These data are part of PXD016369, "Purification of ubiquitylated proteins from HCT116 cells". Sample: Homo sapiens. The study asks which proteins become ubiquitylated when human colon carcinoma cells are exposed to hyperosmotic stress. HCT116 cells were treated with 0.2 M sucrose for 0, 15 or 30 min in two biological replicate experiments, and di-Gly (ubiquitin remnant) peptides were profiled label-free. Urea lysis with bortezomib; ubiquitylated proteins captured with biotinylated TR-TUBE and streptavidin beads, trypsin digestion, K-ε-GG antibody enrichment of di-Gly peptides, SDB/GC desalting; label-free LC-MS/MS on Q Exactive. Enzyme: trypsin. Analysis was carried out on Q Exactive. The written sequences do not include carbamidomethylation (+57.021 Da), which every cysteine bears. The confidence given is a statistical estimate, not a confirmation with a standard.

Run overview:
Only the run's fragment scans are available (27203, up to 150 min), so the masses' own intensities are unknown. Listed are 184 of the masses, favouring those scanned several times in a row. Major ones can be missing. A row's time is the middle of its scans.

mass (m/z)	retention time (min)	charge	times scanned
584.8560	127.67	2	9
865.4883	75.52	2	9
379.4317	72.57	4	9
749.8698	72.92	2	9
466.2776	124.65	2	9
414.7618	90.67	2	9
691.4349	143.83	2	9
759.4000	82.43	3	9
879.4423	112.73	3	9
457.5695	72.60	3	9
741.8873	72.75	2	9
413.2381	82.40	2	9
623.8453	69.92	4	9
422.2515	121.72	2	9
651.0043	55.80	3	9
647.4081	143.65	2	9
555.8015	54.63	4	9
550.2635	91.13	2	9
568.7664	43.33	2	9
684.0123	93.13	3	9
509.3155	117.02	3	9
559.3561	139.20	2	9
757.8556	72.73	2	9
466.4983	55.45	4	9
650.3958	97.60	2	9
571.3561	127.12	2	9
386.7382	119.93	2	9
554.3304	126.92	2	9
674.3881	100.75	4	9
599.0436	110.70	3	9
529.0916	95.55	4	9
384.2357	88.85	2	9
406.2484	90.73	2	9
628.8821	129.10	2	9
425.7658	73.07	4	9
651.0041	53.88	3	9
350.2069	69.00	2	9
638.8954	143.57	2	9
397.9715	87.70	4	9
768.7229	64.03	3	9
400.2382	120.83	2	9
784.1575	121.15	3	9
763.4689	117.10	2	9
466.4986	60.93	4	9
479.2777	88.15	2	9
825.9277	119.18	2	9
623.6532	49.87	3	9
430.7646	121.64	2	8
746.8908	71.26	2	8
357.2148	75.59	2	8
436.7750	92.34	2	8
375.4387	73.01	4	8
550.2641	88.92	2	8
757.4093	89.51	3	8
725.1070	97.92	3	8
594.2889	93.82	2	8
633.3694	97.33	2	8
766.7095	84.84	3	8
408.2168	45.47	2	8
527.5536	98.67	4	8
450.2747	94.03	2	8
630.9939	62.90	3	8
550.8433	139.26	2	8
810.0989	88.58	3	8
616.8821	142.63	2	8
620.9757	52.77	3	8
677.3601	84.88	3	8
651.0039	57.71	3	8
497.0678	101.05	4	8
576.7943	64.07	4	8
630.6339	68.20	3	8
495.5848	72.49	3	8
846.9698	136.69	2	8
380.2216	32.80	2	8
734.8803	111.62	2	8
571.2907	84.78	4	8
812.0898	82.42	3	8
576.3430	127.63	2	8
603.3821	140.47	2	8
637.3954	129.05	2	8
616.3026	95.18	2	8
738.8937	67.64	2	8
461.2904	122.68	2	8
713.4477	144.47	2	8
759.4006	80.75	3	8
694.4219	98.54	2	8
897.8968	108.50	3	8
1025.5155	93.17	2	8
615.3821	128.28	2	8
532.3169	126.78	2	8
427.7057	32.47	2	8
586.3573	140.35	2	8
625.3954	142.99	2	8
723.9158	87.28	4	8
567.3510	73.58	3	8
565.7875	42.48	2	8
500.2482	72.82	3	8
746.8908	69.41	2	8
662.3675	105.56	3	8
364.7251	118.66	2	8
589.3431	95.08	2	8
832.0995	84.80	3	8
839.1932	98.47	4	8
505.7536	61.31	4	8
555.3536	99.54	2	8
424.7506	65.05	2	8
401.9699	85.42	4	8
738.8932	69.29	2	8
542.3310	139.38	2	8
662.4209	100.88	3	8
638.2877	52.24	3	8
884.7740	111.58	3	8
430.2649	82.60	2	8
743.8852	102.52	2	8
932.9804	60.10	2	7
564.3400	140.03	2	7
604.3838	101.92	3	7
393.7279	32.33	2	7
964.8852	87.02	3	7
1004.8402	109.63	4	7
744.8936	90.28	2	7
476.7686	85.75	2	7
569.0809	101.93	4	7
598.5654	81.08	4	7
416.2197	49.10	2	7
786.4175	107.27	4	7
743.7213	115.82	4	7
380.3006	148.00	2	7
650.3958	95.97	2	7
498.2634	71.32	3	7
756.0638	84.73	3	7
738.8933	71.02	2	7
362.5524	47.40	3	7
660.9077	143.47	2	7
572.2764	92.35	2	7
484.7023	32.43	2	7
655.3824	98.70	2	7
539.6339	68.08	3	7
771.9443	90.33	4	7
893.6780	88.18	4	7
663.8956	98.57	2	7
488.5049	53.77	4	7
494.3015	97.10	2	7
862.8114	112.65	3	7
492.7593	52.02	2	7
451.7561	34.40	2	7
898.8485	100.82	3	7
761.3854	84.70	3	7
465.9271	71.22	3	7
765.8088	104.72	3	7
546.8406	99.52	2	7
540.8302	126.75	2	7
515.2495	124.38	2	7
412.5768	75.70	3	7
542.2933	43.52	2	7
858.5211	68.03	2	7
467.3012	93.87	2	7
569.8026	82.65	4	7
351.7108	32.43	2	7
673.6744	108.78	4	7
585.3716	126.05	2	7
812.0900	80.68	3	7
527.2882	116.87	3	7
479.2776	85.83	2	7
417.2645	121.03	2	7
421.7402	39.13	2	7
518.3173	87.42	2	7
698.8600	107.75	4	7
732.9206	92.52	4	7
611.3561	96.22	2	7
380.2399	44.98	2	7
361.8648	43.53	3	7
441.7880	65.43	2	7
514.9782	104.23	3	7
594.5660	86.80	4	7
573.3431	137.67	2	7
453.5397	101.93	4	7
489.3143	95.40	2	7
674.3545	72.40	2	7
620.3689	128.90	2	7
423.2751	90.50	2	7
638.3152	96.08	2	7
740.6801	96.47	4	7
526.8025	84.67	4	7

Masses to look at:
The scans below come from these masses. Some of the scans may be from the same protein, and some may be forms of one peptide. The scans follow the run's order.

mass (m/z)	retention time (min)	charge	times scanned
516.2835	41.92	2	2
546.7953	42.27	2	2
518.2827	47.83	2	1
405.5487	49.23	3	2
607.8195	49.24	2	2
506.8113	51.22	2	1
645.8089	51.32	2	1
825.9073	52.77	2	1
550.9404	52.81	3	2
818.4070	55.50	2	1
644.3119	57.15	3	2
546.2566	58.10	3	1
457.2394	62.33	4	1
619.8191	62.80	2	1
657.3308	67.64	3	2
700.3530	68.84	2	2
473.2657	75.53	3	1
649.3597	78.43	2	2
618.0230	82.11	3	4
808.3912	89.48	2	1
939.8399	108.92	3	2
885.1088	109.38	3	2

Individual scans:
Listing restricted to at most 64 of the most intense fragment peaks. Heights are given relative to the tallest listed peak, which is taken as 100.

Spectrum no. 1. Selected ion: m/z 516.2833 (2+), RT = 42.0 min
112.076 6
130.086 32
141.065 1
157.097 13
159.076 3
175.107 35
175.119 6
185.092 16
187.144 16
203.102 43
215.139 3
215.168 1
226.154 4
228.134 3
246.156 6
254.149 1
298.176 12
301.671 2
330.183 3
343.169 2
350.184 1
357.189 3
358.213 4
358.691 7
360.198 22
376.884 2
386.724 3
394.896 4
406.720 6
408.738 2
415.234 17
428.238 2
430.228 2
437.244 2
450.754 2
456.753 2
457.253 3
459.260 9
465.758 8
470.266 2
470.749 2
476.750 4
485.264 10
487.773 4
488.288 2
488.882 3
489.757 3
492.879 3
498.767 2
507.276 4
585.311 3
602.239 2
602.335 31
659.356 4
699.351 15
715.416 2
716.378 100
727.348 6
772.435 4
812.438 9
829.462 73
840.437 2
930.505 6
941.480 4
Assigned peaks:
  175.119 y(1) +R
  246.156 y(2) +A
  360.198 y(3) +N
  602.335 y(4) +K[GG]
  301.671 y(4)^2
  716.378 y(5) +N
  358.691 y(5)^2
  829.462 y(6) +I
  415.234 y(6)^2
  930.505 y(7) +T
  465.758 y(7)^2
  203.102 b(2) +TT
  430.228 b(4) +IN
  343.169 y(3)-NH3
  585.311 y(4)-NH3
  699.351 y(5)-NH3
  812.438 y(6)-NH3
  406.720 y(6)-NH3^2
  456.753 y(7)-H2O^2
  185.092 b(2)-H2O
  298.176 b(3)-H2O
  175.107 a(2)
  507.276 precursor-H2O^2
  187.144 int TI-CO
  215.139 int TI
  228.134 int IN
  357.189 int NK[GG]
Ranking:
- TTINK[GG]NAR | near certain

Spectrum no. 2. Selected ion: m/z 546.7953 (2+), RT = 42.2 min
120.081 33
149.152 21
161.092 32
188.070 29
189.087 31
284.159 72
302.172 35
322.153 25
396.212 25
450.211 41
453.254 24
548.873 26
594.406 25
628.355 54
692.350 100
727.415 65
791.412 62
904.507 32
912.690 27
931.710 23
Assigned peaks:
  322.153 y(2) +M[Oxidation]R
  450.211 y(3) +Q
  692.350 y(4) +K[GG]
  791.412 y(5) +V
  396.212 y(5)^2
  904.507 y(6) +I
  189.087 b(2) +ST
  302.172 b(3) +I
  628.355 y(4)-CH4SO
  727.415 y(5)-CH4SO
  284.159 b(3)-H2O
  161.092 a(2)
Ranking:
- STIVK[GG]QM[Oxidation]R | near certain

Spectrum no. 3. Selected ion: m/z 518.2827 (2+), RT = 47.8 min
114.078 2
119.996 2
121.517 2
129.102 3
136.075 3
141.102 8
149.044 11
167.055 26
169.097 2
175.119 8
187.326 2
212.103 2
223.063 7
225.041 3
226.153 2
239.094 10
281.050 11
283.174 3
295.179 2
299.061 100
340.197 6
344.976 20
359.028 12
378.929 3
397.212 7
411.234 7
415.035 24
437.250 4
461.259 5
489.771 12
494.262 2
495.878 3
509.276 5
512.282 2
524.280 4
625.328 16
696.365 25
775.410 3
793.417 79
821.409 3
Assigned peaks:
  175.119 y(1) +R
  437.250 y(3) +YV
  524.280 y(4) +S
  625.328 y(5) +T
  696.365 y(6) +A
  793.417 y(7) +P
  397.212 y(7)^2
  340.197 b(2) +K[GG]P
  411.234 b(3) +A
  512.282 b(4) +T
  775.410 y(7)-H2O
  509.276 precursor-H2O^2
  136.075 Y immonium
Ranking:
- K[GG]PATSYVR | near certain

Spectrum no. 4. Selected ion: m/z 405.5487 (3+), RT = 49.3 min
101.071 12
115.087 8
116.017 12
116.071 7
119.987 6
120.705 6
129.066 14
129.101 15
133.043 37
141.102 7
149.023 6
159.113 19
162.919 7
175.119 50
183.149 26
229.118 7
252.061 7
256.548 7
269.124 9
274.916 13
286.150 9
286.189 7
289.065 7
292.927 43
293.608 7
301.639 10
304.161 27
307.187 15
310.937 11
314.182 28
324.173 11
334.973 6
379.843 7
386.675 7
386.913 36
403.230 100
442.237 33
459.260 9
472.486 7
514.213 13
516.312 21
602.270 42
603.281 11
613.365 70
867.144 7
Assigned peaks:
  175.119 y(1) +R
  304.161 y(2) +E
  403.230 y(3) +V
  516.312 y(4) +I
  613.365 y(5) +P
  307.187 y(5)^2
  314.182 b(2) +K[GG]A
  442.237 b(3) +Q
  602.270 b(4) +C
  301.639 b(4)^2
  286.150 y(2)-H2O
  286.189 a(2)
  229.118 int VE
  101.071 Q immonium
  133.043 C(cam) immonium
Ranking:
- K[GG]AQCPIVER | near certain

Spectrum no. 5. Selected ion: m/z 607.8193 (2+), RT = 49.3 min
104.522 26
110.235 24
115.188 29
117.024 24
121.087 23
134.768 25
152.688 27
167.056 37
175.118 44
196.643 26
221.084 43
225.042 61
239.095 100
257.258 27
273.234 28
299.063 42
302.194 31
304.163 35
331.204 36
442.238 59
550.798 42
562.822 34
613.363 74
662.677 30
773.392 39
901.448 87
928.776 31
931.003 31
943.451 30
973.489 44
Same neutral mass as scan 4, at another charge and at about the same time. Recurring here: scan 4's b(3), y(1), y(2) and y(5).
Assigned peaks:
  175.118 y(1) +R
  304.163 y(2) +E
  613.363 y(5) +PIV
  773.392 y(6) +C
  901.448 y(7) +Q
  442.238 b(3) +K[GG]AQ
Ranking:
- K[GG]AQCPIVER | near certain

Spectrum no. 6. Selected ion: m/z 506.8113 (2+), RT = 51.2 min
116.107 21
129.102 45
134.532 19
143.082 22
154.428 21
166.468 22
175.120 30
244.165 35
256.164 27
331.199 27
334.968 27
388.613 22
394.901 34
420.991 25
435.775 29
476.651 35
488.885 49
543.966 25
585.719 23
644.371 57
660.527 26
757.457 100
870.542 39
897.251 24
Assigned peaks:
  244.165 y(2) +PK
  331.199 y(3) +S
  644.371 y(5) +K[GG]A
  757.457 y(6) +L
  870.542 y(7) +L
  435.775 y(7)^2
  143.082 b(2) +AA
  256.164 b(3) +L
  129.102 y(1)-H2O
Ranking:
- AALLK[GG]ASPK | near certain

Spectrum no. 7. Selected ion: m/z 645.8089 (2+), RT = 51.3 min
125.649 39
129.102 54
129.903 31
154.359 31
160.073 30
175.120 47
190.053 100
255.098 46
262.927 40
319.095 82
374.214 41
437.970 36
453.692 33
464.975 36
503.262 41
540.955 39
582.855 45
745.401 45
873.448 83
Assigned peaks:
  175.120 y(1) +R
  374.214 y(3) +AQ
  503.262 y(4) +E
  745.401 y(5) +K[GG]
  873.448 y(6) +Q
  190.053 b(1) +[Acetyl]-M[Oxidation]
  319.095 b(2) +E
  255.098 b(2)-CH4SO
Ranking:
- [Acetyl]-M[Oxidation]EVQK[GG]EAQR | near certain

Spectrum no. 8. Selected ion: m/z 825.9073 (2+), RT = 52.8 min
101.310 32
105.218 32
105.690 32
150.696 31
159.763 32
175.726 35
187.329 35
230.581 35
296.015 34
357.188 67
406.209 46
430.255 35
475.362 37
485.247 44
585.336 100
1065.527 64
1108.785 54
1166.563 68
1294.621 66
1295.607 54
Assigned peaks:
  585.336 y(5)
  1065.527 y(9)
  1166.563 y(10) +T
  1294.621 y(11) +Q
  357.188 b(2) +NK[GG]
  485.247 b(3) +Q
Ranking:
- NK[GG]QTYSTEPNNLK | very likely

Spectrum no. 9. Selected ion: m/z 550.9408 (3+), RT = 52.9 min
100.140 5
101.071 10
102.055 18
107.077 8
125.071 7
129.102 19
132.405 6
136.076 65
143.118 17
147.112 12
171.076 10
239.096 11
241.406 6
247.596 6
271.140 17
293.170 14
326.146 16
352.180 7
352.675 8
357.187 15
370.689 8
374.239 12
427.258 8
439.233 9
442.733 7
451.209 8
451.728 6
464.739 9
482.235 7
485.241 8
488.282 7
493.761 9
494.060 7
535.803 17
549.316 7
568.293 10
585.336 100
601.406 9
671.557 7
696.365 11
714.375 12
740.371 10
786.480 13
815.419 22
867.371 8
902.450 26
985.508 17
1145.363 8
The same neutral mass as scan 8, at another charge and at about the same time. The peaks in common include that scan's b(2), b(3) and y(5).
Assigned peaks:
  147.112 y(1) +K
  374.239 y(3) +NL
  488.282 y(4) +N
  585.336 y(5) +P
  293.170 y(5)^2
  714.375 y(6) +E
  815.419 y(7) +T
  902.450 y(8) +S
  451.728 y(8)^2
  357.187 b(2) +NK[GG]
  485.241 b(3) +Q
  129.102 y(1)-H2O
  696.365 y(6)-H2O
  442.733 y(8)-H2O^2
  568.293 b(4)-H2O
  326.146 int PNN
  101.071 Q immonium
  102.055 E immonium
  136.076 Y immonium
Ranking:
- NK[GG]QTYSTEPNNLK | near certain

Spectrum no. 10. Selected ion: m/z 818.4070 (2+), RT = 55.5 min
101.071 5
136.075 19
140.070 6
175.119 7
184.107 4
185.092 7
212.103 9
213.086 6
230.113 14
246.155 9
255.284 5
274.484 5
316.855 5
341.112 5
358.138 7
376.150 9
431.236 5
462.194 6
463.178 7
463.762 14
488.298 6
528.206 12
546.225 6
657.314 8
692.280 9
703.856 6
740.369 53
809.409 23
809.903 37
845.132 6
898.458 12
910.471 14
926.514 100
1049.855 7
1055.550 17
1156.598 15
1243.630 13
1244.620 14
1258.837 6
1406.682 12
Assigned peaks:
  175.119 y(1) +R
  246.155 y(2) +A
  488.298 y(3) +K[GG]
  926.514 y(7)
  463.762 y(7)^2
  1055.550 y(8) +E
  1156.598 y(9) +T
  1243.630 y(10) +S
  1406.682 y(11) +Y
  703.856 y(11)^2
  230.113 b(2) +QT
  212.103 b(2)-H2O
  213.086 b(2)-NH3
  376.150 b(3)-NH3
  462.194 b(4)-H2O
  463.178 b(4)-NH3
  692.280 b(6)-H2O
  101.071 a(1)
  809.409 precursor-H2O^2
  809.903 precursor-NH3^2
  136.075 Y immonium
Ranking:
- QTYSTEPNNLK[GG]AR | near certain

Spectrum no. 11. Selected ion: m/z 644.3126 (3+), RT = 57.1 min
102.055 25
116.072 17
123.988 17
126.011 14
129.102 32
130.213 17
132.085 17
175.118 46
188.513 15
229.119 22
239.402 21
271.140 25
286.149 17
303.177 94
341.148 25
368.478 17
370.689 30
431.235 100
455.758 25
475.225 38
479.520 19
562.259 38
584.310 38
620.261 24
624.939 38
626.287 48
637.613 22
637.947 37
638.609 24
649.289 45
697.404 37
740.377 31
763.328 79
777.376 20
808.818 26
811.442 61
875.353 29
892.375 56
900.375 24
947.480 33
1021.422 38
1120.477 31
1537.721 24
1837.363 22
Assigned peaks:
  175.118 y(1) +R
  303.177 y(2) +Q
  475.225 y(4) +GD
  562.259 y(5) +S
  649.289 y(6) +S
  763.328 y(7) +N
  892.375 y(8) +E
  1021.422 y(9) +E
  1120.477 y(10) +V
  584.310 b(4)
  697.404 b(5) +L
  811.442 b(6) +N
  455.758 b(7)^2 +V
  286.149 y(2)-NH3
  875.353 y(8)-NH3
  229.119 int VE
  102.055 E immonium
Ranking:
- K[GG]INNLNVEENSSGDQR | near certain

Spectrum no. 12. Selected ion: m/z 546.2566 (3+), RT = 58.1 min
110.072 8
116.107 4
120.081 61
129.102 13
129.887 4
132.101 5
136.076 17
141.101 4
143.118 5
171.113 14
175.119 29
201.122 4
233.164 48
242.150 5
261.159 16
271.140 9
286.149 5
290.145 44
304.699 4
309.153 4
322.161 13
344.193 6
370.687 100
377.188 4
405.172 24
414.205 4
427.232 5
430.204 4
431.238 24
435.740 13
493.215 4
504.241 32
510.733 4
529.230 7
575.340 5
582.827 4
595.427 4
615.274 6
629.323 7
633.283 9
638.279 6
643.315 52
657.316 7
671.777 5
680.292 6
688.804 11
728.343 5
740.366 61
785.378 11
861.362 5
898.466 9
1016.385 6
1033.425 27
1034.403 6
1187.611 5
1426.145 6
Assigned peaks:
  175.119 y(1) +R
  290.145 y(2) +D
  405.172 y(3) +D
  504.241 y(4) +V
  633.283 y(5) +E
  861.362 y(7) +NN
  1033.425 y(9) +GD
  638.279 y(10)^2 +K[GG]
  688.804 y(11)^2 +T
  261.159 b(2) +FL
  615.274 y(5)-H2O
  1016.385 y(9)-NH3
  680.292 y(11)-NH3^2
  344.193 b(3)-H2O
  233.164 a(2)
  120.081 F immonium
Ranking:
- FLTK[GG]GDNNEVDDR | near certain

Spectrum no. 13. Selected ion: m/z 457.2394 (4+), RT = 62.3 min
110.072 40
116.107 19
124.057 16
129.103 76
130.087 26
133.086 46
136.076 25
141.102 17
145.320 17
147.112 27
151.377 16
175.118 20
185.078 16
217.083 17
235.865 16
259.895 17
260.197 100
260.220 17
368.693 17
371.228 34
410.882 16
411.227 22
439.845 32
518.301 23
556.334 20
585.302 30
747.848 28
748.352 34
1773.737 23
Assigned peaks: no assignments
Ranking: none found

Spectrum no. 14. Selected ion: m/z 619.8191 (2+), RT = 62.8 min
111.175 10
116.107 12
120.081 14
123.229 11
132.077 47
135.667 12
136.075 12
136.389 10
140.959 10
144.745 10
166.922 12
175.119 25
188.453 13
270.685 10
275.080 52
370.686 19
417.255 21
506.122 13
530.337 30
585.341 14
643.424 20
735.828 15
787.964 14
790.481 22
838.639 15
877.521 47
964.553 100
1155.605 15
Assigned peaks:
  175.119 y(1) +R
  417.255 y(2) +K[GG]
  530.337 y(3) +I
  643.424 y(4) +L
  877.521 y(6) +SF
  964.553 y(7) +S
  275.080 b(2) +NC
  120.081 F immonium
Ranking:
- NCSSFLIK[GG]R | near certain

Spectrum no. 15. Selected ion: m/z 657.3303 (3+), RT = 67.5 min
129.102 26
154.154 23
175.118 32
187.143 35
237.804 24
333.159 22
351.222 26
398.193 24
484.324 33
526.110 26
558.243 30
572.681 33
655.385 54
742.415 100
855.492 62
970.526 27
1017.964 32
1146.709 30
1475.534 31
Assigned peaks:
  175.118 y(1) +R
  484.324 y(4) +PVL
  655.385 y(6) +GN
  742.415 y(7) +S
  855.492 y(8) +L
  970.526 y(9) +D
  558.243 b(9)^2
Ranking:
- GSESHK[GG]M[Oxidation]IDLSGNPVLR | very likely

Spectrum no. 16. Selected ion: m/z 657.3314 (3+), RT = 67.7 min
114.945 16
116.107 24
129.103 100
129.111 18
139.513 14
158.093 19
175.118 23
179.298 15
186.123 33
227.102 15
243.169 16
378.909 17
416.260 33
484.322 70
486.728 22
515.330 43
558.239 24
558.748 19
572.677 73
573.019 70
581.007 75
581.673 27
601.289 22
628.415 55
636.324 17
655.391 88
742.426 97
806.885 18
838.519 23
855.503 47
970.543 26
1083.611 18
Same precursor as scan 15 and at about the same time. Recurring here: that scan's b(9)^2, y(1), y(4), y(6), y(7), y(8) and y(9).
Assigned peaks:
  175.118 y(1) +R
  484.322 y(4) +PVL
  655.391 y(6) +GN
  742.426 y(7) +S
  855.503 y(8) +L
  970.543 y(9) +D
  1083.611 y(10) +I
  558.239 b(9)^2
  158.093 y(1)-NH3
Ranking:
- GSESHK[GG]M[Oxidation]IDLSGNPVLR | very likely

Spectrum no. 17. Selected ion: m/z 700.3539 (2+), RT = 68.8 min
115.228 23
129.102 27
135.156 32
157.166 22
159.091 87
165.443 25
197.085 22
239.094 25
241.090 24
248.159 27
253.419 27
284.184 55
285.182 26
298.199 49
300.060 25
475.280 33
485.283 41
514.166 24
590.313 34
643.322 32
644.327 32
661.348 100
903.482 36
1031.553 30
Assigned peaks:
  248.159 y(2) +TK
  475.280 y(4) +IN
  590.313 y(5) +D
  661.348 y(6) +A
  903.482 y(7) +K[GG]
  1031.553 y(8) +Q
  129.102 y(1)-H2O
  644.327 y(6)-NH3
  159.091 W immonium
Ranking:
- [Gln->pyro-Glu]-QAWQK[GG]ADINTK | near certain

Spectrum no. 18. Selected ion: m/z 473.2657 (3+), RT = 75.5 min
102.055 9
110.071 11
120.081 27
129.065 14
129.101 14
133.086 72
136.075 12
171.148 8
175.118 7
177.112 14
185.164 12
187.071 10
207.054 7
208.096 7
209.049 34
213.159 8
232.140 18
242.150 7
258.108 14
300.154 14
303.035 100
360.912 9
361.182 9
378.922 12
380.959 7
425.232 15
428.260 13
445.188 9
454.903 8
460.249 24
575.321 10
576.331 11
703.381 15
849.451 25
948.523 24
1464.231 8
Assigned peaks:
  175.118 y(1) +R
  232.140 y(2) +G
  361.182 y(3) +E
  460.249 y(4) +V
  849.451 y(6) +FK[GG]
  425.232 y(6)^2
  948.523 y(7) +V
  129.065 b(2) +AG
  258.108 b(3) +E
  300.154 int GEI
  102.055 E immonium
  120.081 F immonium
Ranking:
- AGEIVVFK[GG]VEGR | near certain

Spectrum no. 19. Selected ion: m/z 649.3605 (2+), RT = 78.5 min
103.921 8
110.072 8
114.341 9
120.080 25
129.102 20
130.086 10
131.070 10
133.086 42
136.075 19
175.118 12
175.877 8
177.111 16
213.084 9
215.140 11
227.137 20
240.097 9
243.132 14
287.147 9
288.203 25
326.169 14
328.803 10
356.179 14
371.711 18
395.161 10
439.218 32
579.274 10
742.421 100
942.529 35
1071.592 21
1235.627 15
Assigned peaks:
  175.118 y(1) +R
  288.203 y(2) +L
  742.421 y(5) +PK[GG]D
  371.711 y(5)^2
  942.529 y(7) +TV
  227.137 b(2) +[Acetyl]-AL
  356.179 b(3) +E
  439.218 b(4)-H2O
  243.132 int LE
Ranking:
- [Acetyl]-ALETVPK[GG]DLR | near certain

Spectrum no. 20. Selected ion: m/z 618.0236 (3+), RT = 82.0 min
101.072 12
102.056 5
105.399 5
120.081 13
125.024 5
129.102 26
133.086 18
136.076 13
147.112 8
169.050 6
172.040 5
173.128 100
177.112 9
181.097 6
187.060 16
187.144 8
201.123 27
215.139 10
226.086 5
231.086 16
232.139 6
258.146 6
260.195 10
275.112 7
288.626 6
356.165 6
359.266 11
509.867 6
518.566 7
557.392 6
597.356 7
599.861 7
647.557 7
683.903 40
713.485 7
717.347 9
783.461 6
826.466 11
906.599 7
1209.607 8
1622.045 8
Assigned peaks:
  147.112 y(1) +K
  260.195 y(2) +I
  359.266 y(3) +V
  557.392 y(5) +VV
  713.485 y(7) +GV
  599.861 y(11)^2
  683.903 y(13)^2 +PA
  826.466 y(16)^2 +GVE
  201.123 b(2) +TV
  258.146 b(3) +G
  129.102 y(1)-H2O
  173.128 a(2)
  102.056 E immonium
Ranking:
- TVGVEPAADGK[GG]GVVVVIK | near certain

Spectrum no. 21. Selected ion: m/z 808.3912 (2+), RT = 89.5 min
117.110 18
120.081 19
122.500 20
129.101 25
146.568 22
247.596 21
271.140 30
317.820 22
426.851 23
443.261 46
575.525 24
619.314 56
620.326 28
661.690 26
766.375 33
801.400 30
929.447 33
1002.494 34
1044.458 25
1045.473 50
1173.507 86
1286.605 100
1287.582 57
Assigned peaks:
  619.314 y(5)
  766.375 y(6) +F
  929.447 y(7) +Y
  1044.458 y(8) +D
  1173.507 y(9) +E
  1286.605 y(10) +I
  443.261 b(3) +SK[GG]I
  120.081 F immonium
Ranking:
- SK[GG]IEDYFPEFAR | very likely

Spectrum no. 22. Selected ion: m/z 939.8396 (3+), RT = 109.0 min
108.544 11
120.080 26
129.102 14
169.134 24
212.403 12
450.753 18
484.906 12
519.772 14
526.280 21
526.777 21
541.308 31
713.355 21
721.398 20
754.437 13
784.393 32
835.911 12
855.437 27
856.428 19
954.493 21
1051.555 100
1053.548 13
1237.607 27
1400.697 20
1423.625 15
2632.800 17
Assigned peaks:
  541.308 y(5)
  713.355 y(7) +GD
  784.393 y(8) +A
  855.437 y(9) +A
  954.493 y(10) +V
  1051.555 y(11) +P
  526.280 y(11)^2
  721.398 b(6)
  120.080 F immonium
  526.777 y(11)^2 iso1
Ranking:
- FAKNFLPILFNLYGQPVAAGDTPAPR | very likely

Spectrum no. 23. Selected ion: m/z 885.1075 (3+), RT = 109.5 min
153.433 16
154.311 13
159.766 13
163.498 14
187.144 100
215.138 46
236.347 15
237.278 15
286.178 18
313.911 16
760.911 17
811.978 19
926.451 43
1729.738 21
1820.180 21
Assigned peaks:
  926.451 y(9)
  215.138 b(2) +TI
  286.178 b(3) +A
  187.144 a(2)
Ranking:
- TIAECLADELINAAK[GG]GSSNSYAIK | toss-up

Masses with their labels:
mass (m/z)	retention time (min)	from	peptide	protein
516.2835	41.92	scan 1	TTINK[GG]NAR	RPL28
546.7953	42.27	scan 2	STIVK[GG]QM[Oxidation]R	GNAS (or a close relative)
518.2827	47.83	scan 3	K[GG]PATSYVR	RPL28
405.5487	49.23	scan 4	K[GG]AQCPIVER	RPS5
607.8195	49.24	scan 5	K[GG]AQCPIVER	RPS5
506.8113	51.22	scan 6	AALLK[GG]ASPK	RPL14
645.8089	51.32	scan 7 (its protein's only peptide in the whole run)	[Acetyl]-M[Oxidation]EVQK[GG]EAQR	IER2 (rests on one peptide)
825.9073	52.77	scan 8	NK[GG]QTYSTEPNNLK	RPL28
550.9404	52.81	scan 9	NK[GG]QTYSTEPNNLK	RPL28
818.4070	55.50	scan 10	QTYSTEPNNLK[GG]AR	RPL28
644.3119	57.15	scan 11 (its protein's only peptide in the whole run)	K[GG]INNLNVEENSSGDQR	MAGED1 (rests on one peptide)
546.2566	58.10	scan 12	FLTK[GG]GDNNEVDDR	SEC11C
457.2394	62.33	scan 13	unknown	-
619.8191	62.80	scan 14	NCSSFLIK[GG]R	RPL28
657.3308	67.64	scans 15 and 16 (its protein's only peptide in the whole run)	GSESHK[GG]M[Oxidation]IDLSGNPVLR	CDIPT (rests on one peptide)
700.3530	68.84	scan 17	[Gln->pyro-Glu]-QAWQK[GG]ADINTK	RPL14
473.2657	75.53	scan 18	AGEIVVFK[GG]VEGR	SEC11C
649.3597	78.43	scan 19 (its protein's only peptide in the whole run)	[Acetyl]-ALETVPK[GG]DLR	SUPT4H1 (rests on one peptide)
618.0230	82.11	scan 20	TVGVEPAADGK[GG]GVVVVIK	RPL28
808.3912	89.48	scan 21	SK[GG]IEDYFPEFAR	GNAS
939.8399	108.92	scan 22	FAKNFLPILFNLYGQPVAAGDTPAPR	RRP12
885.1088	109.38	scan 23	TIAECLADELINAAK[GG]GSSNSYAIK (uncertain)	RPS5, if the peptide is right

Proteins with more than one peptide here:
- Scans 1, 3, 8, 9, 10, 14 and 20: 6 peptides of Large ribosomal subunit protein eL28 (RPL28, P46779). These scans cover residues 12-35, 48-65 and 72-87 of its 137 residues.
- Scans 2 and 21: 2 peptides of Guanine nucleotide-binding protein G(s) subunit alpha isoforms short (GNAS, P63092). These scans cover residues 54-61 and 306-317 of its 394 residues. 1 of the peptides could also come from a close relative.
- Scans 6 and 17: 2 peptides of Large ribosomal subunit protein eL14 (RPL14, P50914). These scans cover residues 75-85 and 133-141 of its 215 residues.
- Scans 12 and 18: 2 peptides of Signal peptidase complex catalytic subunit SEC11C (SEC11C, Q9BY50). These scans cover residues 91-102 and 123-135 of its 192 residues.